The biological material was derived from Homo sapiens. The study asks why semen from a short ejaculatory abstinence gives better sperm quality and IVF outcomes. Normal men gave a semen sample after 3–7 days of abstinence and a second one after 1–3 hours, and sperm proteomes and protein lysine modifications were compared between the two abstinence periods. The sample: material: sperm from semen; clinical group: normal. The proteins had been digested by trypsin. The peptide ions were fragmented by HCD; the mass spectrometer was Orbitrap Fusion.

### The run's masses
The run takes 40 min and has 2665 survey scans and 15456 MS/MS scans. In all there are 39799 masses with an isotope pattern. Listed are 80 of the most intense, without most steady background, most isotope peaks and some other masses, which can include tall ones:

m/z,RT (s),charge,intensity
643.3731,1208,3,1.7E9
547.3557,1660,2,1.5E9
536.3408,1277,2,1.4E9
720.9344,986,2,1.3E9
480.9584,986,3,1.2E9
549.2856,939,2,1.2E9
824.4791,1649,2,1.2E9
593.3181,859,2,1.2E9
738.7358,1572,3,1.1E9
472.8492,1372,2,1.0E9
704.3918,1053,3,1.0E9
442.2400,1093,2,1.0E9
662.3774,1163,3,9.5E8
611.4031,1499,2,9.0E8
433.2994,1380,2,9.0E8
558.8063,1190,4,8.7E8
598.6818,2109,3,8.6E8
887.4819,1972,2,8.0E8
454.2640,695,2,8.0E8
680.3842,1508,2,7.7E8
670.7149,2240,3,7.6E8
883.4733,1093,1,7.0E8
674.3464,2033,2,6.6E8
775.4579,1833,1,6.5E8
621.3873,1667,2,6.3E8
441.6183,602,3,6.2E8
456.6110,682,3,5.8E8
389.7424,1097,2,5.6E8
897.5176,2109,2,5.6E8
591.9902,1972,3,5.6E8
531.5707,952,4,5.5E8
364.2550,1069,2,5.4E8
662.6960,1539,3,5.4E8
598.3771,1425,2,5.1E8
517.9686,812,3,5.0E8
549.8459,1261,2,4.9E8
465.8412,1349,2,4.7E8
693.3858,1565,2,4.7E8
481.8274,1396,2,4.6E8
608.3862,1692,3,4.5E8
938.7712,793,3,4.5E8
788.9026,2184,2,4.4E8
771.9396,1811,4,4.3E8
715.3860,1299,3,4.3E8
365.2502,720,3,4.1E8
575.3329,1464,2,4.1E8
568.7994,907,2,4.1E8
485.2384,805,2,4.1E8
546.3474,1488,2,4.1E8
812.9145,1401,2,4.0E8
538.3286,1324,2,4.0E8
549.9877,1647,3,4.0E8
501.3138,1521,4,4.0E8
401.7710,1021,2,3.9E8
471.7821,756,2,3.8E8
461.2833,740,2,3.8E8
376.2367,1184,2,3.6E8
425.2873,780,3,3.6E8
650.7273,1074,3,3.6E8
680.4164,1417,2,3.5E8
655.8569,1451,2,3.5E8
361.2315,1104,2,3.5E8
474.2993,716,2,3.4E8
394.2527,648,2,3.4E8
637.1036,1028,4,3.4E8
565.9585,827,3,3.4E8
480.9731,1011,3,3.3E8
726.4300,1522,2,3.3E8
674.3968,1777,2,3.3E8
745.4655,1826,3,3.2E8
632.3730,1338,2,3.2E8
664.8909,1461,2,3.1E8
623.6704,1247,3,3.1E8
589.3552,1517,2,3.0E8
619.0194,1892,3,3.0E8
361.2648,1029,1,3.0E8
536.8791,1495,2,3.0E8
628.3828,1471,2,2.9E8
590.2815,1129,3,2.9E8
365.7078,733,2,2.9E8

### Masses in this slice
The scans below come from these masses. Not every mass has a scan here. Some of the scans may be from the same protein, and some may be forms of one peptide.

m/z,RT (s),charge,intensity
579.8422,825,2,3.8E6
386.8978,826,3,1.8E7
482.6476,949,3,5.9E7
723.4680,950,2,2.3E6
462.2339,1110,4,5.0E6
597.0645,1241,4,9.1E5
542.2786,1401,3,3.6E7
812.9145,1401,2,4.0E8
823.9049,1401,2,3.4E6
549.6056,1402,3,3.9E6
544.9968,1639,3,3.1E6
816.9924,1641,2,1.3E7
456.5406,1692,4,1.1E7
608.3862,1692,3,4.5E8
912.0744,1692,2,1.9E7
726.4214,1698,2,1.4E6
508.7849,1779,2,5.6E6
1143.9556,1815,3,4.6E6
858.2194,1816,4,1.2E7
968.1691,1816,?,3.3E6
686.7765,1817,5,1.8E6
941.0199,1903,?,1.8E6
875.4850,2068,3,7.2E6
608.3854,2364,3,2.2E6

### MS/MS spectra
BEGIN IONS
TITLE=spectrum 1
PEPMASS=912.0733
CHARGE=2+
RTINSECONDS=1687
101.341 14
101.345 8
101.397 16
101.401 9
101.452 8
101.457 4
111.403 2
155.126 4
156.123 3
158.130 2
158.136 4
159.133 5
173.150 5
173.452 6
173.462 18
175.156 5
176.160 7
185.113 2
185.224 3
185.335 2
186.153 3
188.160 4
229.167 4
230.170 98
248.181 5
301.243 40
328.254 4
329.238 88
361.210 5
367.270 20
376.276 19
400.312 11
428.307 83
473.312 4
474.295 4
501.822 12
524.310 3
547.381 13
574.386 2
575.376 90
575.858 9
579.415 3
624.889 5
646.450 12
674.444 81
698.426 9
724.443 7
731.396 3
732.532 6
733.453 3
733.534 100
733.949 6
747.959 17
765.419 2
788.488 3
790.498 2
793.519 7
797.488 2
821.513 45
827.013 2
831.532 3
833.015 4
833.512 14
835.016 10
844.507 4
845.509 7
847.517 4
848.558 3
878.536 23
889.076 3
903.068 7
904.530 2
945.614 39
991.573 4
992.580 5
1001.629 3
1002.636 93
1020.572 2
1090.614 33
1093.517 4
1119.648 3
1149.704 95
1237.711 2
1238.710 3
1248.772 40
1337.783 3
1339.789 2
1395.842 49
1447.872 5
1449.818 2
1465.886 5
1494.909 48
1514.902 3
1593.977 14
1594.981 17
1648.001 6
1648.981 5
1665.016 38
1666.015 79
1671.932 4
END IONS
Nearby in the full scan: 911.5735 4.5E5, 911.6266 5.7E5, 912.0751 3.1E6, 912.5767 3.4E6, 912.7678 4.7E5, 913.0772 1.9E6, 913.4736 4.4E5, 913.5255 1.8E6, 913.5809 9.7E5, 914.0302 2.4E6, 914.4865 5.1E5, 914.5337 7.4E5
Identified fragments: y(1) at 376.276, y(2) at 733.534, y(3) at 848.558, y(4) at 945.614, y(5) at 1002.636, y(5)++ at 501.822, y(6) at 1149.704, y(7) at 1248.772, y(7)++ at 624.889, y(8) at 1395.842, y(8)++ at 698.426, y(9) at 1494.909, y(9)++ at 747.959, b(1) at 329.238, b(2) at 428.307, b(3) at 575.376, b(4) at 674.444, b(5) at 821.513, b(6) at 878.536, b(8) at 1090.614, b(9) at 1447.872, b(9)++ at 724.443, y(3)-NH3 at 831.532, a(1) at 301.243, a(2) at 400.312, a(3) at 547.381, a(4) at 646.450, a(5) at 793.519, precursor-H2O++ at 903.068, cleaved tag at 230.170
Match: (+229.16)-VVFVFGPDK(+229.16)K(+229.16), 99%
From: Peroxiredoxin-6 (PRDX6, P30041)

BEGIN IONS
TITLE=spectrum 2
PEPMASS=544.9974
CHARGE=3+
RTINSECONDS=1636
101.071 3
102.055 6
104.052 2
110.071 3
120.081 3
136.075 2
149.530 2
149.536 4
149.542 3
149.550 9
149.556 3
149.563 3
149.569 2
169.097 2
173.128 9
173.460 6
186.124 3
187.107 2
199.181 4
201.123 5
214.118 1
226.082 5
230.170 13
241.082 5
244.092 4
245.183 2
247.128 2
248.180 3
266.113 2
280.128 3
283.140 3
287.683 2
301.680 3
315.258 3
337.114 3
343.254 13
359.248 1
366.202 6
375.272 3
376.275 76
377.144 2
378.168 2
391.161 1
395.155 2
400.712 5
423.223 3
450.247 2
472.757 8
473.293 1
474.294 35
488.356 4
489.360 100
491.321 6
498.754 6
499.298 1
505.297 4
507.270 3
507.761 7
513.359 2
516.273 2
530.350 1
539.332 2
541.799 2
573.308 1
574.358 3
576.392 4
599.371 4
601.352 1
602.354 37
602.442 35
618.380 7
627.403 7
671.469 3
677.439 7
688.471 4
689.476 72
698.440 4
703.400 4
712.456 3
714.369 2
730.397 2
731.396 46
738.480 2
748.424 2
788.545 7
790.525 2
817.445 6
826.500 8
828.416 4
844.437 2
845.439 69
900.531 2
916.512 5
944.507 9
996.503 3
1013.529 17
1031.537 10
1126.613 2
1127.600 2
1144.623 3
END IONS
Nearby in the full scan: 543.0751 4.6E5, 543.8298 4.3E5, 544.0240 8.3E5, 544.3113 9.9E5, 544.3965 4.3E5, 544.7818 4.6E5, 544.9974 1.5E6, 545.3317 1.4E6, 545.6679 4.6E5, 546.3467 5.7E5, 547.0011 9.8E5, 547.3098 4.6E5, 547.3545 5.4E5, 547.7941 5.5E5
Identified fragments: y(1) at 376.275, y(2) at 489.360, y(2)++ at 245.183, y(3) at 602.442, y(4) at 689.476, y(5) at 788.545, b(1) at 343.254, b(2) at 474.294, b(3) at 602.354, b(4) at 731.396, b(5) at 845.439, b(6) at 944.507, b(7) at 1031.537, b(8) at 1144.623, y(1)-NH3 at 359.248, y(4)-H2O at 671.469, b(4)-NH3 at 714.369, b(5)-NH3 at 828.416, b(7)-H2O at 1013.529, b(8)-H2O at 1126.613, b(8)-NH3 at 1127.600, a(1) at 315.258, a(3) at 574.358, a(4) at 703.400, a(5) at 817.445, a(6) at 916.512, int VS-H2O at 169.097, int SL-CO at 173.128, int NV-CO at 186.124, int VS at 187.107, int SL at 201.123, int NV at 214.118, int EN-H2O at 226.082, int EN at 244.092, immonium Q at 101.071, immonium E at 102.055, immonium M at 104.052, cleaved tag at 230.170
Match: (+229.16)-IMQENVSLIK(+229.16), 99%
From: Cilia- and flagella-associated protein 57 (CFAP57, Q96MR6)

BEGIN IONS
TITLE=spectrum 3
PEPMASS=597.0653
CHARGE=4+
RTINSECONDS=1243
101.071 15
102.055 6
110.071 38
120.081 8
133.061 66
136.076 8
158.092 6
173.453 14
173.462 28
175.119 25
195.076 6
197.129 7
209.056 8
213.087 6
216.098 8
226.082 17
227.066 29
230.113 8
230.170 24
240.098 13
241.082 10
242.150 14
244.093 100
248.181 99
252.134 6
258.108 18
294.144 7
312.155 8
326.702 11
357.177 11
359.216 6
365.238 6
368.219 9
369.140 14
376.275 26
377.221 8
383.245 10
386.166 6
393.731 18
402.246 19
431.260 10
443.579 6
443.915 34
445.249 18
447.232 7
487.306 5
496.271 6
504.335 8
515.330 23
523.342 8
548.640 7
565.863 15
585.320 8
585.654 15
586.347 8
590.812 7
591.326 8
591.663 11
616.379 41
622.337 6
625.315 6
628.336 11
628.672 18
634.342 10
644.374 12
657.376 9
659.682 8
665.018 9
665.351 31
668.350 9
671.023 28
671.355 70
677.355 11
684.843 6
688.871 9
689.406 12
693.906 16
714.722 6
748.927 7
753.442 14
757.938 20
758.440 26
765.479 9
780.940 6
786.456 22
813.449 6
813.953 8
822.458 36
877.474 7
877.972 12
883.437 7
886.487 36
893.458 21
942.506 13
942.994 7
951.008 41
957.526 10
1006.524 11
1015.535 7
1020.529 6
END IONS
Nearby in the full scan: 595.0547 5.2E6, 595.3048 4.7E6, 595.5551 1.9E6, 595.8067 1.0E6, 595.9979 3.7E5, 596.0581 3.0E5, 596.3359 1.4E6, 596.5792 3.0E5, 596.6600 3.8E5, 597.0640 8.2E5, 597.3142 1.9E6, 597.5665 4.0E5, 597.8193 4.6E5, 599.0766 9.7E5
Identified fragments: y(1) at 175.119, y(4) at 402.246, y(5) at 515.330, y(6) at 616.379, y(7) at 753.442, y(7)++ at 377.221, y(9) at 957.526, y(1)-NH3 at 158.092, y(7)-H2O++ at 368.219, immonium Q at 101.071, immonium E at 102.055, immonium H at 110.071, immonium F at 120.081, cleaved tag at 230.170
Match: (+229.16)-DQIQEQEQVTGFHTLAGVR, 75%
From: Cilia- and flagella-associated protein 57 (CFAP57, Q96MR6), if the peptide is right

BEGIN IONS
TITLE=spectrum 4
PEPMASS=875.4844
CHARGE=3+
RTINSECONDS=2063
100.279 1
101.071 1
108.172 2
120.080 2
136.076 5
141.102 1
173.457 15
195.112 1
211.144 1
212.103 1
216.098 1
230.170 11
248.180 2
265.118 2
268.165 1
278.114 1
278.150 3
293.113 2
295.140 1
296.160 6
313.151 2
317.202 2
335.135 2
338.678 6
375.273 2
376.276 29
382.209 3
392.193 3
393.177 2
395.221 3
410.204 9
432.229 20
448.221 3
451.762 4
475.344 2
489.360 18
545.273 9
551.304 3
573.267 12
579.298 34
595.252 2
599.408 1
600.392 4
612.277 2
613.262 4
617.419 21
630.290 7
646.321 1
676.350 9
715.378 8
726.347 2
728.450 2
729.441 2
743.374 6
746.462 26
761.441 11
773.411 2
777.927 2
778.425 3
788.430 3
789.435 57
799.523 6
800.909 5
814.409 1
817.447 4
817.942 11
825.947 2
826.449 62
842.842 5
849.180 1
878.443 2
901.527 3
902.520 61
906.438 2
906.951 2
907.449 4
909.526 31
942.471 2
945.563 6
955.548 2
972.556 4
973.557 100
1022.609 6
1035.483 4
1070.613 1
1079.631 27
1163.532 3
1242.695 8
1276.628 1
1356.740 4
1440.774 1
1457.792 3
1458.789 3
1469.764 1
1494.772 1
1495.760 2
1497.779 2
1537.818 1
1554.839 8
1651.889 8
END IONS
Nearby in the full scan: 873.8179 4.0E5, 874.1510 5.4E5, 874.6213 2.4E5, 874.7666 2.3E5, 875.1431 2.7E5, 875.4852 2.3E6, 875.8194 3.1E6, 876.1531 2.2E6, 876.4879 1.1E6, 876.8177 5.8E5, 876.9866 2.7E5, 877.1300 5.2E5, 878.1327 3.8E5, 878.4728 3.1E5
Identified fragments: y(1) at 376.276, y(2) at 489.360, y(3) at 617.419, y(4) at 746.462, y(5) at 909.526, y(6) at 1022.609, y(7) at 1079.631, y(8) at 1242.695, y(9) at 1356.740, y(10) at 1457.792, y(11) at 1554.839, y(11)++ at 777.927, y(12) at 1651.889, y(12)++ at 826.449, b(1) at 317.202, b(2) at 432.229, b(3) at 579.298, b(4) at 676.350, b(5) at 789.435, b(6) at 902.520, b(7) at 973.557, b(8) at 1070.613, y(3)-H2O at 599.408, y(3)-NH3 at 600.392, y(4)-H2O at 728.450, y(4)-NH3 at 729.441, y(11)-NH3 at 1537.818, y(12)-H2O++ at 817.447, y(12)-NH3++ at 817.942, b(7)-H2O at 955.548, a(3) at 551.304, a(5) at 761.441, a(7) at 945.563, int PP at 195.112, int PL at 211.144, int TN at 216.098, int YE-CO at 265.118, int NY at 278.114, int PPT-H2O at 278.150, int YE at 293.113, int PTN-H2O at 295.140, int PPT at 296.160, int PTN at 313.151, int NYG at 335.135, int PPTN at 410.204, int NYGL at 448.221, int PPTNY at 573.267, int PPTNYG at 630.290, int PTNYGL at 646.321, immonium Q at 101.071, immonium F at 120.080, immonium Y at 136.076, cleaved tag at 230.170, y(11)++ iso1 at 778.425, y(10) iso1 at 1458.789
Match: (+229.16)-SDFPLLAPPTNYGLYEQLK(+229.16), 99%
From: Cilia- and flagella-associated protein 107 (CFAP107, Q8N1D5)

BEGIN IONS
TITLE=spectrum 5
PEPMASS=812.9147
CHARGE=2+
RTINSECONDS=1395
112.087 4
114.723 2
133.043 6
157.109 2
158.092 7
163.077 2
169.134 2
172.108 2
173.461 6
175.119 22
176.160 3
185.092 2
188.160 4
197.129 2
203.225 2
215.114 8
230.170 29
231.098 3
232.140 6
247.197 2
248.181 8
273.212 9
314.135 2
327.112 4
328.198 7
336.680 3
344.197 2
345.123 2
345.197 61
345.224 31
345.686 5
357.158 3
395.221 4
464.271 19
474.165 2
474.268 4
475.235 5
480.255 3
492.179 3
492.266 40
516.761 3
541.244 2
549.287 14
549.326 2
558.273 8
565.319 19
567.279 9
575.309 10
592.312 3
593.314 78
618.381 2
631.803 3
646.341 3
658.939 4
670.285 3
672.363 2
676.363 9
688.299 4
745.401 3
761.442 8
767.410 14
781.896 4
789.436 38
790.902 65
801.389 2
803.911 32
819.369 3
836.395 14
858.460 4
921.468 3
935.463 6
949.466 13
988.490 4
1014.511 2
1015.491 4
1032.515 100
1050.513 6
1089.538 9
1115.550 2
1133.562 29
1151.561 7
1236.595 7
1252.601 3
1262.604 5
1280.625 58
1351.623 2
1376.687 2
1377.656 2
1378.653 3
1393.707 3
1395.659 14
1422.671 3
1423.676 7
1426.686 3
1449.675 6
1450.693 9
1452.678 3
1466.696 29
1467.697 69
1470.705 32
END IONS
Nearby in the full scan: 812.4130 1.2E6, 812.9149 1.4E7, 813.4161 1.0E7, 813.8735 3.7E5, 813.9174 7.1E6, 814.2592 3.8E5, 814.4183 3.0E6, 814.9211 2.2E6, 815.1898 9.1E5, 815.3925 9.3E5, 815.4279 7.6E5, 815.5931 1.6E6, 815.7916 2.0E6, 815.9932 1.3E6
Identified fragments: y(1) at 175.119, y(2) at 232.140, y(3) at 345.224, y(4) at 474.268, y(5) at 575.309, y(6) at 676.363, y(7) at 836.395, y(8) at 935.463, y(9) at 1032.515, y(9)++ at 516.761, y(10) at 1133.562, y(10)++ at 567.279, b(1) at 345.197, b(2) at 492.266, b(3) at 593.314, b(5) at 789.436, b(6) at 949.466, b(7) at 1050.513, b(8) at 1151.561, y(1)-H2O at 157.109, y(1)-NH3 at 158.092, y(2)-NH3 at 215.114, y(3)-NH3 at 328.198, y(7)-NH3 at 819.369, y(9)-H2O at 1014.511, y(9)-NH3 at 1015.491, y(10)-H2O at 1115.550, b(9)-H2O at 1262.604, a(2) at 464.271, a(3) at 565.319, a(5) at 761.442, a(6) at 921.468, precursor-H2O++ at 803.911, int PV-CO at 169.134, int PV at 197.129, int TE at 231.098, int PVC(+57.02) at 357.158, int C(+57.02)TTE at 492.179, int PVC(+57.02)TTE at 688.299, immonium R-NH3 at 112.087, immonium C(cam) at 133.043, cleaved tag at 230.170
Match: (+229.16)-DFTPVC(+57.02)TTELGR, 99%
From: Peroxiredoxin-6 (PRDX6, P30041)

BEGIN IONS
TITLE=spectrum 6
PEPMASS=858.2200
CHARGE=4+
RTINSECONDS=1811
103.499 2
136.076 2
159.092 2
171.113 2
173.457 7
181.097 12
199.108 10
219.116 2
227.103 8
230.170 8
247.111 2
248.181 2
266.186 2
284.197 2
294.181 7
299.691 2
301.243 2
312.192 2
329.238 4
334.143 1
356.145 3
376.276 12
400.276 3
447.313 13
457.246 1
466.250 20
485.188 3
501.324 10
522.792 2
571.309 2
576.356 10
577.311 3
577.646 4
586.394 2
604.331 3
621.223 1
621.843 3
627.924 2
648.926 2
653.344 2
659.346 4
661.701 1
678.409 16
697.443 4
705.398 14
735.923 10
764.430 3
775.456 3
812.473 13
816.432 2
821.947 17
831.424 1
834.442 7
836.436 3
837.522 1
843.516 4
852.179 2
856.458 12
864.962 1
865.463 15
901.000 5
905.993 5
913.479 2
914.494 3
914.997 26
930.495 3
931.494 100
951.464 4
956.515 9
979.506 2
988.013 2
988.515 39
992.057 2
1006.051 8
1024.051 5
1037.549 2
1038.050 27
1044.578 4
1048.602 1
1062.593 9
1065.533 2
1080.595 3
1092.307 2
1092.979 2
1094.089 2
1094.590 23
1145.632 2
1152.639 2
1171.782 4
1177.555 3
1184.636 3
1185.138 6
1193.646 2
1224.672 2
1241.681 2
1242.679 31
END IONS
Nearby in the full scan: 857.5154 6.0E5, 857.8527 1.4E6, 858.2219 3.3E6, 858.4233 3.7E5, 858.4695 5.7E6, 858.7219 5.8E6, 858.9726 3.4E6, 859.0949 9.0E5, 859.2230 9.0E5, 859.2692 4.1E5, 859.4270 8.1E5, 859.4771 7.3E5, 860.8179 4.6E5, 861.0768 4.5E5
Identified fragments: y(1) at 376.276, y(2) at 447.313, y(3) at 576.356, y(4) at 705.398, y(5) at 834.442, y(6) at 931.494, y(6)++ at 466.250, y(7) at 1044.578, y(7)++ at 522.792, y(8) at 1145.632, y(9) at 1242.679, y(9)++ at 621.843, b(1) at 329.238, b(2) at 400.276, b(3) at 501.324, b(5) at 697.443, b(6) at 812.473, b(8)++ at 678.409, b(9)++ at 735.923, b(10)++ at 764.430, b(11)++ at 821.947, b(12)++ at 865.463, b(13)++ at 914.997, b(14)++ at 988.515, b(15)++ at 1038.050, b(16)++ at 1094.590, b(18)++ at 1193.646, y(5)-H2O at 816.432, y(6)-H2O at 913.479, y(6)-H2O++ at 457.246, y(9)-H2O at 1224.672, b(12)-H2O++ at 856.458, b(13)-H2O++ at 905.993, b(14)-H2O++ at 979.506, b(18)-H2O++ at 1184.636, b(18)-NH3++ at 1185.138, b(19)-NH3++ at 1241.681, a(1) at 301.243, int TP-CO at 171.113, int TP-H2O at 181.097, int TP at 199.108, int VM(+15.99)-CO at 219.116, int PE at 227.103, int VM(+15.99) at 247.111, int LPT-H2O at 294.181, int LPT at 312.192, int SVM(+15.99) at 334.143, int PEE at 356.145, int PEEE at 485.188, immonium W at 159.092, cleaved tag at 230.170
Match: (+229.16)-VATPVDWK(+229.16)DGDSVM(+15.99)VLPTIPEEEAK(+229.16), 99%
From: Peroxiredoxin-6 (PRDX6, P30041)

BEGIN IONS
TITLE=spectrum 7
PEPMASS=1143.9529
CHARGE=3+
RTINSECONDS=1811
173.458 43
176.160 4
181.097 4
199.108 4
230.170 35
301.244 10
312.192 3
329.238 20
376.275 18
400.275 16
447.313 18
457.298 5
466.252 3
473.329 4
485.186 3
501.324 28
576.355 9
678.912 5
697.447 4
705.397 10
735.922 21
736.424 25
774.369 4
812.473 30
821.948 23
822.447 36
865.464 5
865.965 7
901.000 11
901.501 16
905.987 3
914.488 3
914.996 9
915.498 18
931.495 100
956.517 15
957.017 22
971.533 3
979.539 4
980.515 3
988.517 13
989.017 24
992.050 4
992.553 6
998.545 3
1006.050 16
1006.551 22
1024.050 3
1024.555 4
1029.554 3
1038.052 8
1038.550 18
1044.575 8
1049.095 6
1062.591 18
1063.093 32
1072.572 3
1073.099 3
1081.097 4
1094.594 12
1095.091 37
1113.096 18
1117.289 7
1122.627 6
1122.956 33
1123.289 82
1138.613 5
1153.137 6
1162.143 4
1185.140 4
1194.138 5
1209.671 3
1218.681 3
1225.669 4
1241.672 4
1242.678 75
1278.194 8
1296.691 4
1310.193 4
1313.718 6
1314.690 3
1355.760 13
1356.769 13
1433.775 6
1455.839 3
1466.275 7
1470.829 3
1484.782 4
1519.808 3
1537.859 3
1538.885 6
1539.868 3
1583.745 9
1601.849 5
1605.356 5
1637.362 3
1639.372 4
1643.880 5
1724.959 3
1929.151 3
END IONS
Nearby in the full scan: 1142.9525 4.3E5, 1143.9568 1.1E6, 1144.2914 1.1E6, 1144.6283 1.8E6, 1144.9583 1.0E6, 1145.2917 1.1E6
The same neutral mass as scan 6, in a different charge state and at about the same time. Recurring here: scan 6's y(1), y(2), y(3), y(4), y(6), y(6)++, y(7) and y(9).
Identified fragments: y(1) at 376.275, y(2) at 447.313, y(3) at 576.355, y(4) at 705.397, y(6) at 931.495, y(6)++ at 466.252, y(7) at 1044.575, y(9) at 1242.678, y(10) at 1355.760, y(12) at 1601.849, y(16)++ at 980.515, b(1) at 329.238, b(2) at 400.275, b(3) at 501.324, b(5) at 697.447, b(6) at 812.473, b(7) at 998.545, b(9) at 1470.829, b(9)++ at 735.922, b(11)++ at 821.948, b(12)++ at 865.464, b(13)++ at 914.996, b(14)++ at 988.517, b(15)++ at 1038.052, b(16)++ at 1094.594, y(9)-NH3 at 1225.669, y(12)-CH4SO at 1537.859, b(13)-H2O++ at 905.987, b(18)-NH3++ at 1185.140, b(19)-NH3++ at 1241.672, a(1) at 301.244, a(3) at 473.329, precursor-CH4SO+++ at 1122.627, int LPT at 312.192, int PEEE at 485.186, cleaved tag at 230.170, b(9)++ iso1 at 736.424, b(11)++ iso1 at 822.447, b(12)++ iso1 at 865.965, b(13)++ iso1 at 915.498, b(14)++ iso1 at 989.017, b(15)++ iso1 at 1038.550, y(10) iso1 at 1356.769
Match: (+229.16)-VATPVDWK(+229.16)DGDSVM(+15.99)VLPTIPEEEAK(+229.16), 99%
From: Peroxiredoxin-6 (PRDX6, P30041)

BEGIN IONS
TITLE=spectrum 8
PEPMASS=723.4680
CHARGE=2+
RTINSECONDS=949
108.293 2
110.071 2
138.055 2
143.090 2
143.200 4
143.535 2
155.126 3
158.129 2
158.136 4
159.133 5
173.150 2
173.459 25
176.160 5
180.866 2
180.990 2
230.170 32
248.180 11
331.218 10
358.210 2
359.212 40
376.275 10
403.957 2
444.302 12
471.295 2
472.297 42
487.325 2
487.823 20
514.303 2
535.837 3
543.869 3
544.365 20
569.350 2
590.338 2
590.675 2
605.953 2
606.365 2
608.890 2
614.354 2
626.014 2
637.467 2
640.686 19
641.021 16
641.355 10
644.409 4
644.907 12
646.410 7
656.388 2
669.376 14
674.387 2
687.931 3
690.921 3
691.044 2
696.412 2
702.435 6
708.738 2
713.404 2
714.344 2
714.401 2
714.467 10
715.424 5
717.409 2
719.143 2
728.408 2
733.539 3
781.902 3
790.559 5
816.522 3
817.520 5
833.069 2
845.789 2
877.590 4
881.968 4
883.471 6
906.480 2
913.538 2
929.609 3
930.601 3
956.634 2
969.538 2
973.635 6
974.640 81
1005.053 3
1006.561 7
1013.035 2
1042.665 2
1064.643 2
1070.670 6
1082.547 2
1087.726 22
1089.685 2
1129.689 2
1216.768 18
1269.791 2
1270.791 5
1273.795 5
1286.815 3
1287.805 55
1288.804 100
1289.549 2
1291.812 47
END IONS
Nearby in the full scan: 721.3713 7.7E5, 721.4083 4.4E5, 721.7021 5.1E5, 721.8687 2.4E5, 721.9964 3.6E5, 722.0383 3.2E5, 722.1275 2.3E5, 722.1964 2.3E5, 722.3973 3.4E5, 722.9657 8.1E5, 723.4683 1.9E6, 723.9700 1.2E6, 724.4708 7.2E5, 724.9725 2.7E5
Identified fragments: y(1) at 376.275, y(2) at 733.539, y(3) at 790.559, y(4) at 877.590, y(5) at 974.640, y(5)++ at 487.823, y(6) at 1087.726, y(6)++ at 544.365, b(1) at 359.212, b(2) at 472.297, b(3) at 569.350, b(4) at 656.388, b(5) at 713.404, b(6) at 1070.670, b(6)++ at 535.837, y(5)-H2O at 956.634, a(1) at 331.218, a(2) at 444.302, a(6) at 1042.665, precursor-H2O++ at 714.467, cleaved tag at 230.170
Match: (+229.16)-ELPSGK(+229.16)K(+229.16), 99%
From: Peroxiredoxin-6 (PRDX6, P30041) (or a close relative)

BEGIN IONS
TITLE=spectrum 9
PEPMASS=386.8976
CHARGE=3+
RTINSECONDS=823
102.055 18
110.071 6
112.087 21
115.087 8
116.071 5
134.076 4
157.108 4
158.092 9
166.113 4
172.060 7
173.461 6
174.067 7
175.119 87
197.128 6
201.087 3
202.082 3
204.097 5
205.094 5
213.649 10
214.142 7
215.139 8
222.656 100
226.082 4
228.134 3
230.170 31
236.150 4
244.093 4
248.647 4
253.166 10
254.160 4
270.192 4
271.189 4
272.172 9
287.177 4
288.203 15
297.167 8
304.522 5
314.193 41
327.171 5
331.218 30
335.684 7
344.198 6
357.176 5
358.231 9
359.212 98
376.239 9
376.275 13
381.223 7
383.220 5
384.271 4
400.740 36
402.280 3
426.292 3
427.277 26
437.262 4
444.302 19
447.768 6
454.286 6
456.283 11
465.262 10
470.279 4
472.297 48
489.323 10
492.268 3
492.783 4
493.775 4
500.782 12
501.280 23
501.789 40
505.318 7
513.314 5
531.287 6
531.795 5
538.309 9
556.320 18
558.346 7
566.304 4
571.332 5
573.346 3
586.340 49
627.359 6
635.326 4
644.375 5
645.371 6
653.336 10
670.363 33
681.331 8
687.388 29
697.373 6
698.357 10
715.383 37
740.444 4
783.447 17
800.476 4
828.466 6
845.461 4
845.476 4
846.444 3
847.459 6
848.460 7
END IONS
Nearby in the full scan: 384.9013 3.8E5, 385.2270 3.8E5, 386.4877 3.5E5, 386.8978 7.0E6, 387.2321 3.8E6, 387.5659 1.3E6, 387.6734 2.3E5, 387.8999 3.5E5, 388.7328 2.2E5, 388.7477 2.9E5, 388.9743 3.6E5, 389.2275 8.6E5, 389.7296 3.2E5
Identified fragments: y(1) at 175.119, y(2) at 331.218, y(2)++ at 166.113, y(3) at 444.302, y(3)++ at 222.656, y(4) at 573.346, y(4)++ at 287.177, y(5) at 687.388, y(5)++ at 344.198, y(6) at 800.476, y(6)++ at 400.740, b(1) at 359.212, b(2) at 472.297, b(3) at 586.340, b(4) at 715.383, b(5) at 828.466, b(6)++ at 492.783, y(1)-H2O at 157.108, y(1)-NH3 at 158.092, y(2)-NH3 at 314.193, y(3)-H2O at 426.292, y(3)-NH3 at 427.277, y(3)-NH3++ at 214.142, y(4)-NH3 at 556.320, y(5)-NH3 at 670.363, y(5)-NH3++ at 335.684, y(6)-NH3 at 783.447, b(2)-H2O at 454.286, b(4)-H2O at 697.373, b(4)-NH3 at 698.357, a(3) at 558.346, precursor-NH3+++ at 381.223, int NE-H2O at 226.082, int IN at 228.134, int NE at 244.093, int LR at 270.192, int INE at 357.176, immonium E at 102.055, immonium R-NH3 at 112.087, cleaved tag at 230.170
Match: (+229.16)-EINELRR, 99%
From: Cilia- and flagella-associated protein 57 (CFAP57, Q96MR6)

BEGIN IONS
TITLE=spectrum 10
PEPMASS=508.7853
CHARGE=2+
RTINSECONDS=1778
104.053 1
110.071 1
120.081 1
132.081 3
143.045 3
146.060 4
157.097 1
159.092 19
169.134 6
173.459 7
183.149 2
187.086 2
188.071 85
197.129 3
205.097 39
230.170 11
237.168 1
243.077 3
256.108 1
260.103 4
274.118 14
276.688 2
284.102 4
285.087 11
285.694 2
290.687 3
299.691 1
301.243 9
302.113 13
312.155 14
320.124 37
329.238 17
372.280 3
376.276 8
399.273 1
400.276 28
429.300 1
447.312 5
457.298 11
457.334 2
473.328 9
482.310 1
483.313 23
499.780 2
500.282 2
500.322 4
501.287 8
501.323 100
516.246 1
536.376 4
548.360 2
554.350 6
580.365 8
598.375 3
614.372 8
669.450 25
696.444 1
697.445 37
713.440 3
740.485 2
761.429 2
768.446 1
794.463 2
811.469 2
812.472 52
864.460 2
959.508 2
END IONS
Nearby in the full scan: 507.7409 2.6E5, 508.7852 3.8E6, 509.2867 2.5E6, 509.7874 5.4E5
Compared with scan 7, the neutral mass is about 2413.28 Da lighter. The peaks in common include that scan's b(1), b(2), b(3), b(5) and b(6).
Identified fragments: y(1) at 205.097, y(2) at 320.124, y(4) at 516.246, b(1) at 329.238, b(2) at 400.276, b(3) at 501.323, b(4) at 598.375, b(5) at 697.445, b(6) at 812.472, y(1)-H2O at 187.086, y(2)-H2O at 302.113, b(3)-H2O at 483.313, b(4)-H2O at 580.365, b(6)-H2O at 794.463, a(1) at 301.243, a(2) at 372.280, a(3) at 473.328, a(5) at 669.450, precursor-H2O++ at 499.780, int PV-CO at 169.134, int PV at 197.129, int PVD at 312.155, immonium W at 159.092, cleaved tag at 230.170, precursor-H2O++ iso1 at 500.282
Match: (+229.16)-VATPVDW, 99%
From: Peroxiredoxin-6 (PRDX6, P30041)

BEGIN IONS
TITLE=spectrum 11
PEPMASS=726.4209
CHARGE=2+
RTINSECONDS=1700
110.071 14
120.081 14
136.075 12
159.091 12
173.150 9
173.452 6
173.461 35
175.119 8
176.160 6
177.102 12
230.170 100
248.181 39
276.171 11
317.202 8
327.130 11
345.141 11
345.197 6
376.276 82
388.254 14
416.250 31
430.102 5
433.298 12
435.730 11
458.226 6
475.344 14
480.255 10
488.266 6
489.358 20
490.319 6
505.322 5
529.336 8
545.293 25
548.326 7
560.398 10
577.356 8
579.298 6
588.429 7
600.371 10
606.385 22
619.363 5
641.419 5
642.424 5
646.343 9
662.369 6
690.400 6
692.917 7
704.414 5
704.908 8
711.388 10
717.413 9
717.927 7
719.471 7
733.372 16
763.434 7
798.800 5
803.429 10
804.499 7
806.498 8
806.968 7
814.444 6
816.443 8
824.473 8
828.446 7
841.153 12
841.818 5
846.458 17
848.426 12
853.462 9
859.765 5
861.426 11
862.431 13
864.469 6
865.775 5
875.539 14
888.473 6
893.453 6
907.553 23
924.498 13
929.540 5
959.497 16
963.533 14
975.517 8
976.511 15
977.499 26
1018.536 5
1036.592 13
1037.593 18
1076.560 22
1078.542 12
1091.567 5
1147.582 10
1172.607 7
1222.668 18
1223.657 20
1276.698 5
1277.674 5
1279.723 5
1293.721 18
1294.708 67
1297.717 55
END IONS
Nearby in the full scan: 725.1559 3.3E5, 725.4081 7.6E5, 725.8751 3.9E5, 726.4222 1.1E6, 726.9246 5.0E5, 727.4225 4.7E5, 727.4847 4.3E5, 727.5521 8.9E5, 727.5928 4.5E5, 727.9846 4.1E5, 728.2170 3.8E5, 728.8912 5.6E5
Identified fragments: y(1) at 376.276, y(2) at 475.344, y(3) at 606.385, y(4) at 719.471, y(5) at 806.498, y(6) at 907.553, y(7) at 1036.592, b(1) at 416.250, b(2) at 545.293, b(3) at 646.343, b(4) at 733.372, b(5) at 846.458, b(6) at 977.499, b(7) at 1076.560, b(5)-H2O at 828.446, a(1) at 388.254, precursor-H2O++ at 717.413, immonium W at 159.091, cleaved tag at 230.170
Match: (+229.16)-WETSIMVK(+229.16), 99%
From: Cilia- and flagella-associated protein 57 (CFAP57, Q96MR6)

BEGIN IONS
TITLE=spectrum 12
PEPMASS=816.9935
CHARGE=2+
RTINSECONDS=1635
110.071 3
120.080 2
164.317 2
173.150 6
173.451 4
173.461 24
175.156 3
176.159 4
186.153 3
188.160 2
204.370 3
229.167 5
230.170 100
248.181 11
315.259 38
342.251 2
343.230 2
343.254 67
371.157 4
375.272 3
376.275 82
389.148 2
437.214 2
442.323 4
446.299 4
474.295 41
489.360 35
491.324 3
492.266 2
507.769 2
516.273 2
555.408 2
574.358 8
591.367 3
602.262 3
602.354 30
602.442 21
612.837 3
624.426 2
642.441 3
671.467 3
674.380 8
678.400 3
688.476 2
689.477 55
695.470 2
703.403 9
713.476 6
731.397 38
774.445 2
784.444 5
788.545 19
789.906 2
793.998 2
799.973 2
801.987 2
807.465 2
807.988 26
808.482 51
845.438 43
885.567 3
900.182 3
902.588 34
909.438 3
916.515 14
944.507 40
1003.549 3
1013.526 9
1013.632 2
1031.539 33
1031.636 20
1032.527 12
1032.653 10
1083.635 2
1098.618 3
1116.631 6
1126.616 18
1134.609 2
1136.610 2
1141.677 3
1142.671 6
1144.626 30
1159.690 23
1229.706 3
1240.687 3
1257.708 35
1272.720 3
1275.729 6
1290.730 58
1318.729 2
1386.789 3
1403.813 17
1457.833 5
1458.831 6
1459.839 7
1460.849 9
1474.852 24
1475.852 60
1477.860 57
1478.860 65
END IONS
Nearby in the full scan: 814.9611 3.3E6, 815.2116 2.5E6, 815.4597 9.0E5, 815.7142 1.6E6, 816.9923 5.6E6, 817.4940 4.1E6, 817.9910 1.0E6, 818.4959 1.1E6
The same neutral mass as scan 2, at another charge and at about the same time. Recurring here: scan 2's b(6), b(7), b(8), y(1), y(2), y(3), y(4) and y(5).
Identified fragments: y(1) at 376.275, y(2) at 489.360, y(3) at 602.442, y(4) at 689.477, y(5) at 788.545, y(6) at 902.588, y(7) at 1031.636, y(8) at 1159.690, y(9) at 1290.730, b(1) at 343.254, b(2) at 474.295, b(3) at 602.354, b(4) at 731.397, b(5) at 845.438, b(6) at 944.507, b(7) at 1031.539, b(8) at 1144.626, b(9) at 1257.708, y(4)-H2O at 671.467, y(6)-NH3 at 885.567, y(8)-H2O at 1141.677, y(8)-NH3 at 1142.671, y(9)-H2O at 1272.720, b(7)-H2O at 1013.526, b(8)-H2O at 1126.616, b(9)-NH3 at 1240.687, a(1) at 315.259, a(2) at 446.299, a(3) at 574.358, a(4) at 703.403, a(6) at 916.515, a(7) at 1003.549, a(8) at 1116.631, a(9) at 1229.706, precursor-H2O++ at 807.988, precursor-NH3++ at 808.482, int MQE at 389.148, cleaved tag at 230.170
Match: (+229.16)-IMQENVSLIK(+229.16), 99%
From: Cilia- and flagella-associated protein 57 (CFAP57, Q96MR6)

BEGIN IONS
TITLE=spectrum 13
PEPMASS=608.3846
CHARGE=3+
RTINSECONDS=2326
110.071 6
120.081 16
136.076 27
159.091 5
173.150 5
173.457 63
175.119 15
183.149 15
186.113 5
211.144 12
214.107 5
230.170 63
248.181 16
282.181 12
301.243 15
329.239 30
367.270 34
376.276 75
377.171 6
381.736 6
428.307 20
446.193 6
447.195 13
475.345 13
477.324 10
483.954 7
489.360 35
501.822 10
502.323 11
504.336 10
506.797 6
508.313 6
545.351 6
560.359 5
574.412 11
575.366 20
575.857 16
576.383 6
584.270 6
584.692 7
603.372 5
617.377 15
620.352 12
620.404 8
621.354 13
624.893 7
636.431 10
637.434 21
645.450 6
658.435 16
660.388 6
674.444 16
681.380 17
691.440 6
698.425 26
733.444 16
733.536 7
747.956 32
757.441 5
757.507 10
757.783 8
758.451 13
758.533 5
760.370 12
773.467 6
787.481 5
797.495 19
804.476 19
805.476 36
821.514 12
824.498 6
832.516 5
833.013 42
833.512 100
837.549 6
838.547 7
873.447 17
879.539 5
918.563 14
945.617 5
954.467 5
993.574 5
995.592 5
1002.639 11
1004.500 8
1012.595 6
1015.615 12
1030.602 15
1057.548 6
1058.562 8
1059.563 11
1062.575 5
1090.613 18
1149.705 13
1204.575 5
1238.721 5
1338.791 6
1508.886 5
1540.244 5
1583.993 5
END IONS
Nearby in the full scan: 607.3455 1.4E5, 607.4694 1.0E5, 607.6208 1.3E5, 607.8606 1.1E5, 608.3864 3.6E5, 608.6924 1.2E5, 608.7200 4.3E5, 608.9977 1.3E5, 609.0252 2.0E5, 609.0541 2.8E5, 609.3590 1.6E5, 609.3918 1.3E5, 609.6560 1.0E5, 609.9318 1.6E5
Same neutral mass as scan 1, in a different charge state, but 11 min later. Recurring here: that scan's y(2), y(4), y(5), y(5)++, y(6), y(7)++, y(8)++ and y(9)++.
Identified fragments: y(1) at 376.276, y(2) at 733.536, y(2)++ at 367.270, y(4) at 945.617, y(5) at 1002.639, y(5)++ at 501.822, y(6) at 1149.705, y(7)++ at 624.893, y(8)++ at 698.425, y(9)++ at 747.956, b(1) at 329.239, b(2) at 428.307, b(4) at 674.444, b(5) at 821.514, b(8) at 1090.613, a(1) at 301.243, immonium F at 120.081, cleaved tag at 230.170, y(5)++ iso1 at 502.323
Match: (+229.16)-VVFVFGPDK(+229.16)K(+229.16), 99%
From: Peroxiredoxin-6 (PRDX6, P30041)

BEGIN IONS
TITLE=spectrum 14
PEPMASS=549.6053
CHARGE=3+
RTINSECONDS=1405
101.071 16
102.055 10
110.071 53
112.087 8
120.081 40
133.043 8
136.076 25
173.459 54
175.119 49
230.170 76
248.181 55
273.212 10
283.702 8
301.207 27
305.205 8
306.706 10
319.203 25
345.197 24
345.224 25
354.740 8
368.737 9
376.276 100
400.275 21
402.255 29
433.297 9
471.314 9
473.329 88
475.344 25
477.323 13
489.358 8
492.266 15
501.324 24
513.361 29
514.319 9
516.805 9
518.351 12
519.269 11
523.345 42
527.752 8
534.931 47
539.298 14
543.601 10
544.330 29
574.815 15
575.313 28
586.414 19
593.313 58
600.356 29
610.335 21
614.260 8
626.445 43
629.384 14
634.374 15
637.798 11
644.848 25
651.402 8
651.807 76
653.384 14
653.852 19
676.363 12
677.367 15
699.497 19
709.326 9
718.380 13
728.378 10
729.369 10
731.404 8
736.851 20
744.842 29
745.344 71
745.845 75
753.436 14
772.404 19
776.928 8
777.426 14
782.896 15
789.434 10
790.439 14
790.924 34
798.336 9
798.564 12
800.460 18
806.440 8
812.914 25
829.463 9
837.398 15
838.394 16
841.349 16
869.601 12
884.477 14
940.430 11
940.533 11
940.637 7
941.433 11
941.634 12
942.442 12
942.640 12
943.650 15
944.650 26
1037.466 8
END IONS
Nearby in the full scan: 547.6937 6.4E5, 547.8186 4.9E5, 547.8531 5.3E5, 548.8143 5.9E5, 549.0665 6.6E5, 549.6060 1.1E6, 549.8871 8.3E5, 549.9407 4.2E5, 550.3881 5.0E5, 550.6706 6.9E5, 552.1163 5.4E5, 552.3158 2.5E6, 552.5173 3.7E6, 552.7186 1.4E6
Relative to scan 5, the neutral mass is about 21.98 Da heavier. Shared peaks include that scan's b(1), b(2), b(3), b(5), y(1) and y(3). Moved by the same mass, divided by the ion's charge: scan 5's y(9)++ to 527.752.
Identified fragments: y(1) at 175.119, y(3) at 345.224, y(9)++ at 527.752, y(11)++ at 651.807, b(1) at 345.197, b(2) at 492.266, b(3) at 593.313, b(5) at 789.434, y(7)-NH3 at 841.349, y(9)-NH3 at 1037.466, precursor-H2O+++ at 543.601, immonium R-NH3 at 112.087, immonium F at 120.081, immonium C(cam) at 133.043, cleaved tag at 230.170
Match: (+229.16)-DFTPVC(+57.02)TTELGR and a sodium ion in place of a proton (+21.982 Da), position not fixed by the fragments, 90%
From: Peroxiredoxin-6 (PRDX6, P30041)

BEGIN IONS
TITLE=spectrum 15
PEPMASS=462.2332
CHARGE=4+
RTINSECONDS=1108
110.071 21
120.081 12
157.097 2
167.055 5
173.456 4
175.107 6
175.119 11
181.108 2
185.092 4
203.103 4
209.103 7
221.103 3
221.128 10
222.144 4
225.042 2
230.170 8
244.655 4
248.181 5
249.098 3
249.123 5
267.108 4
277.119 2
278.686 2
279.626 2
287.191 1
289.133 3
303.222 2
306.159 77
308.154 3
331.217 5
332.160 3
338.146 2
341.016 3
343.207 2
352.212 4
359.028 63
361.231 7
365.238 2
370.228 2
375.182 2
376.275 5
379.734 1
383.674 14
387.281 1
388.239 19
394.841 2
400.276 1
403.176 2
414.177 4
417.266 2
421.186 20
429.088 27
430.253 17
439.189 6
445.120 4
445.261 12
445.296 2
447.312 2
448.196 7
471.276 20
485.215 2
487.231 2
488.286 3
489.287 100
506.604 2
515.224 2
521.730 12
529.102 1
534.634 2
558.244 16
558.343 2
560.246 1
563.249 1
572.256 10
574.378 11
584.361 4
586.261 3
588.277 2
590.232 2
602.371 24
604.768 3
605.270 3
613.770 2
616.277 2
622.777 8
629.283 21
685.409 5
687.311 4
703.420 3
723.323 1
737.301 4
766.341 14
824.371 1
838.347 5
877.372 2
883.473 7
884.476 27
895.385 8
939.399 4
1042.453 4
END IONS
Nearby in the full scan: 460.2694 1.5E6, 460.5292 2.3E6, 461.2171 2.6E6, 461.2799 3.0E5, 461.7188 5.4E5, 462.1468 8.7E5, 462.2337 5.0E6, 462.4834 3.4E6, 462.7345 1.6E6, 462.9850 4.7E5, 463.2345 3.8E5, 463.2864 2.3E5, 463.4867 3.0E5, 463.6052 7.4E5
Identified fragments: none
Match: no reliable match

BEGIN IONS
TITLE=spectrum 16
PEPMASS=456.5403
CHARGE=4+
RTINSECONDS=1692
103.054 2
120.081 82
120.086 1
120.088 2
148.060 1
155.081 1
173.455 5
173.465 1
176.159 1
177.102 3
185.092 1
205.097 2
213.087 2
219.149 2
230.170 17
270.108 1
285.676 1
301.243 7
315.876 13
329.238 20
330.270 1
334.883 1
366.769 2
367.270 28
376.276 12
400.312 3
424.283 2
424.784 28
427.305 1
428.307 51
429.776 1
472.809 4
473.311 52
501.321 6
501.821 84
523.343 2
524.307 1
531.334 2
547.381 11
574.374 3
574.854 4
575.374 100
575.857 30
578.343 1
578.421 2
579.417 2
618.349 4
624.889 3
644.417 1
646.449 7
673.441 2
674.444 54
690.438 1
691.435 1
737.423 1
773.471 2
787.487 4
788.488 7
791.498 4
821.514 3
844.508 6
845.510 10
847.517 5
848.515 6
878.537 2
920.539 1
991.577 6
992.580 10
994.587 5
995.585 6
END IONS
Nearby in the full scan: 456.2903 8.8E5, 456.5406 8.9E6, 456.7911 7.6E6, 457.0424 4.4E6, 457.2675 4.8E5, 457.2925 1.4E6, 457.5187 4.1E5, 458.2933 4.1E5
The same neutral mass as scan 1, in a different charge state and at about the same time. The peaks in common include that scan's b(2), b(3), b(4), b(5), b(6), y(1), y(5)++ and y(7)++.
Identified fragments: y(1) at 376.276, y(2)++ at 367.270, y(3)++ at 424.784, y(4)++ at 473.311, y(4)+++ at 315.876, y(5)++ at 501.821, y(5)+++ at 334.883, y(7)++ at 624.889, b(1) at 329.238, b(2) at 428.307, b(3) at 575.374, b(4) at 674.444, b(5) at 821.514, b(6) at 878.537, a(1) at 301.243, a(2) at 400.312, a(3) at 547.381, a(4) at 646.449, int GP at 155.081, int FG-CO at 177.102, int PD-CO at 185.092, int FG at 205.097, int PD at 213.087, int GPD at 270.108, immonium F at 120.081, cleaved tag at 230.170
Match: (+229.16)-VVFVFGPDK(+229.16)K(+229.16), 99%
From: Peroxiredoxin-6 (PRDX6, P30041)

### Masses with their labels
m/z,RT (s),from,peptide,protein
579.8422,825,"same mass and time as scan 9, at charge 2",(+229.16)-EINELRR,CFAP57
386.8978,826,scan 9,(+229.16)-EINELRR,CFAP57
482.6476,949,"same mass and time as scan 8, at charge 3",(+229.16)-ELPSGK(+229.16)K(+229.16),PRDX6 (or a close relative)
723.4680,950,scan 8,(+229.16)-ELPSGK(+229.16)K(+229.16),PRDX6 (or a close relative)
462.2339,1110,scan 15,not assigned,-
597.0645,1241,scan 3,(+229.16)-DQIQEQEQVTGFHTLAGVR (uncertain),"CFAP57, if the peptide is right"
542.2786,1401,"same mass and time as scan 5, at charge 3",(+229.16)-DFTPVC(+57.02)TTELGR,PRDX6
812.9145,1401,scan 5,(+229.16)-DFTPVC(+57.02)TTELGR,PRDX6
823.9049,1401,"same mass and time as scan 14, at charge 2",(+229.16)-DFTPVC(+57.02)TTELGR with a sodium ion in place of a proton (+21.982 Da); the site is not settled,PRDX6
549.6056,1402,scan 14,(+229.16)-DFTPVC(+57.02)TTELGR with a sodium ion in place of a proton (+21.982 Da) (unlocalised),PRDX6
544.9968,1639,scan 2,(+229.16)-IMQENVSLIK(+229.16),CFAP57
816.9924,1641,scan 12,(+229.16)-IMQENVSLIK(+229.16),CFAP57
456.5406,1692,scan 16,(+229.16)-VVFVFGPDK(+229.16)K(+229.16),PRDX6
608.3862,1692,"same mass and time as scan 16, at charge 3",(+229.16)-VVFVFGPDK(+229.16)K(+229.16),PRDX6
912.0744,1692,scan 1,(+229.16)-VVFVFGPDK(+229.16)K(+229.16),PRDX6
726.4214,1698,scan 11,(+229.16)-WETSIMVK(+229.16),CFAP57
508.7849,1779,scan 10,(+229.16)-VATPVDW,PRDX6
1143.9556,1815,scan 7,(+229.16)-VATPVDWK(+229.16)DGDSVM(+15.99)VLPTIPEEEAK(+229.16),PRDX6
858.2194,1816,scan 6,(+229.16)-VATPVDWK(+229.16)DGDSVM(+15.99)VLPTIPEEEAK(+229.16),PRDX6
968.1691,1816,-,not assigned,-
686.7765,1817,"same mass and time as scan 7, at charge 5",(+229.16)-VATPVDWK(+229.16)DGDSVM(+15.99)VLPTIPEEEAK(+229.16),PRDX6
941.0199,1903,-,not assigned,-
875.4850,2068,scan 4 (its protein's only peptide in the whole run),(+229.16)-SDFPLLAPPTNYGLYEQLK(+229.16),CFAP107 (rests on one peptide)
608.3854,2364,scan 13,(+229.16)-VVFVFGPDK(+229.16)K(+229.16),PRDX6

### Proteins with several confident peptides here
- Scans 1, 5, 6, 7, 8, 10, 13, 14 and 16: 5 peptides of Peroxiredoxin-6 (PRDX6, P30041). These scans cover residues 42-53, 133-142, 175-199 and 210-216 of its 224 residues. 1 of the peptides could also come from a close relative.
- Scans 2, 9, 11 and 12: 3 peptides of Cilia- and flagella-associated protein 57 (CFAP57, Q96MR6). These scans cover residues 230-237 and 1133-1149 of its 1250 residues. Scan 3 may belong here too.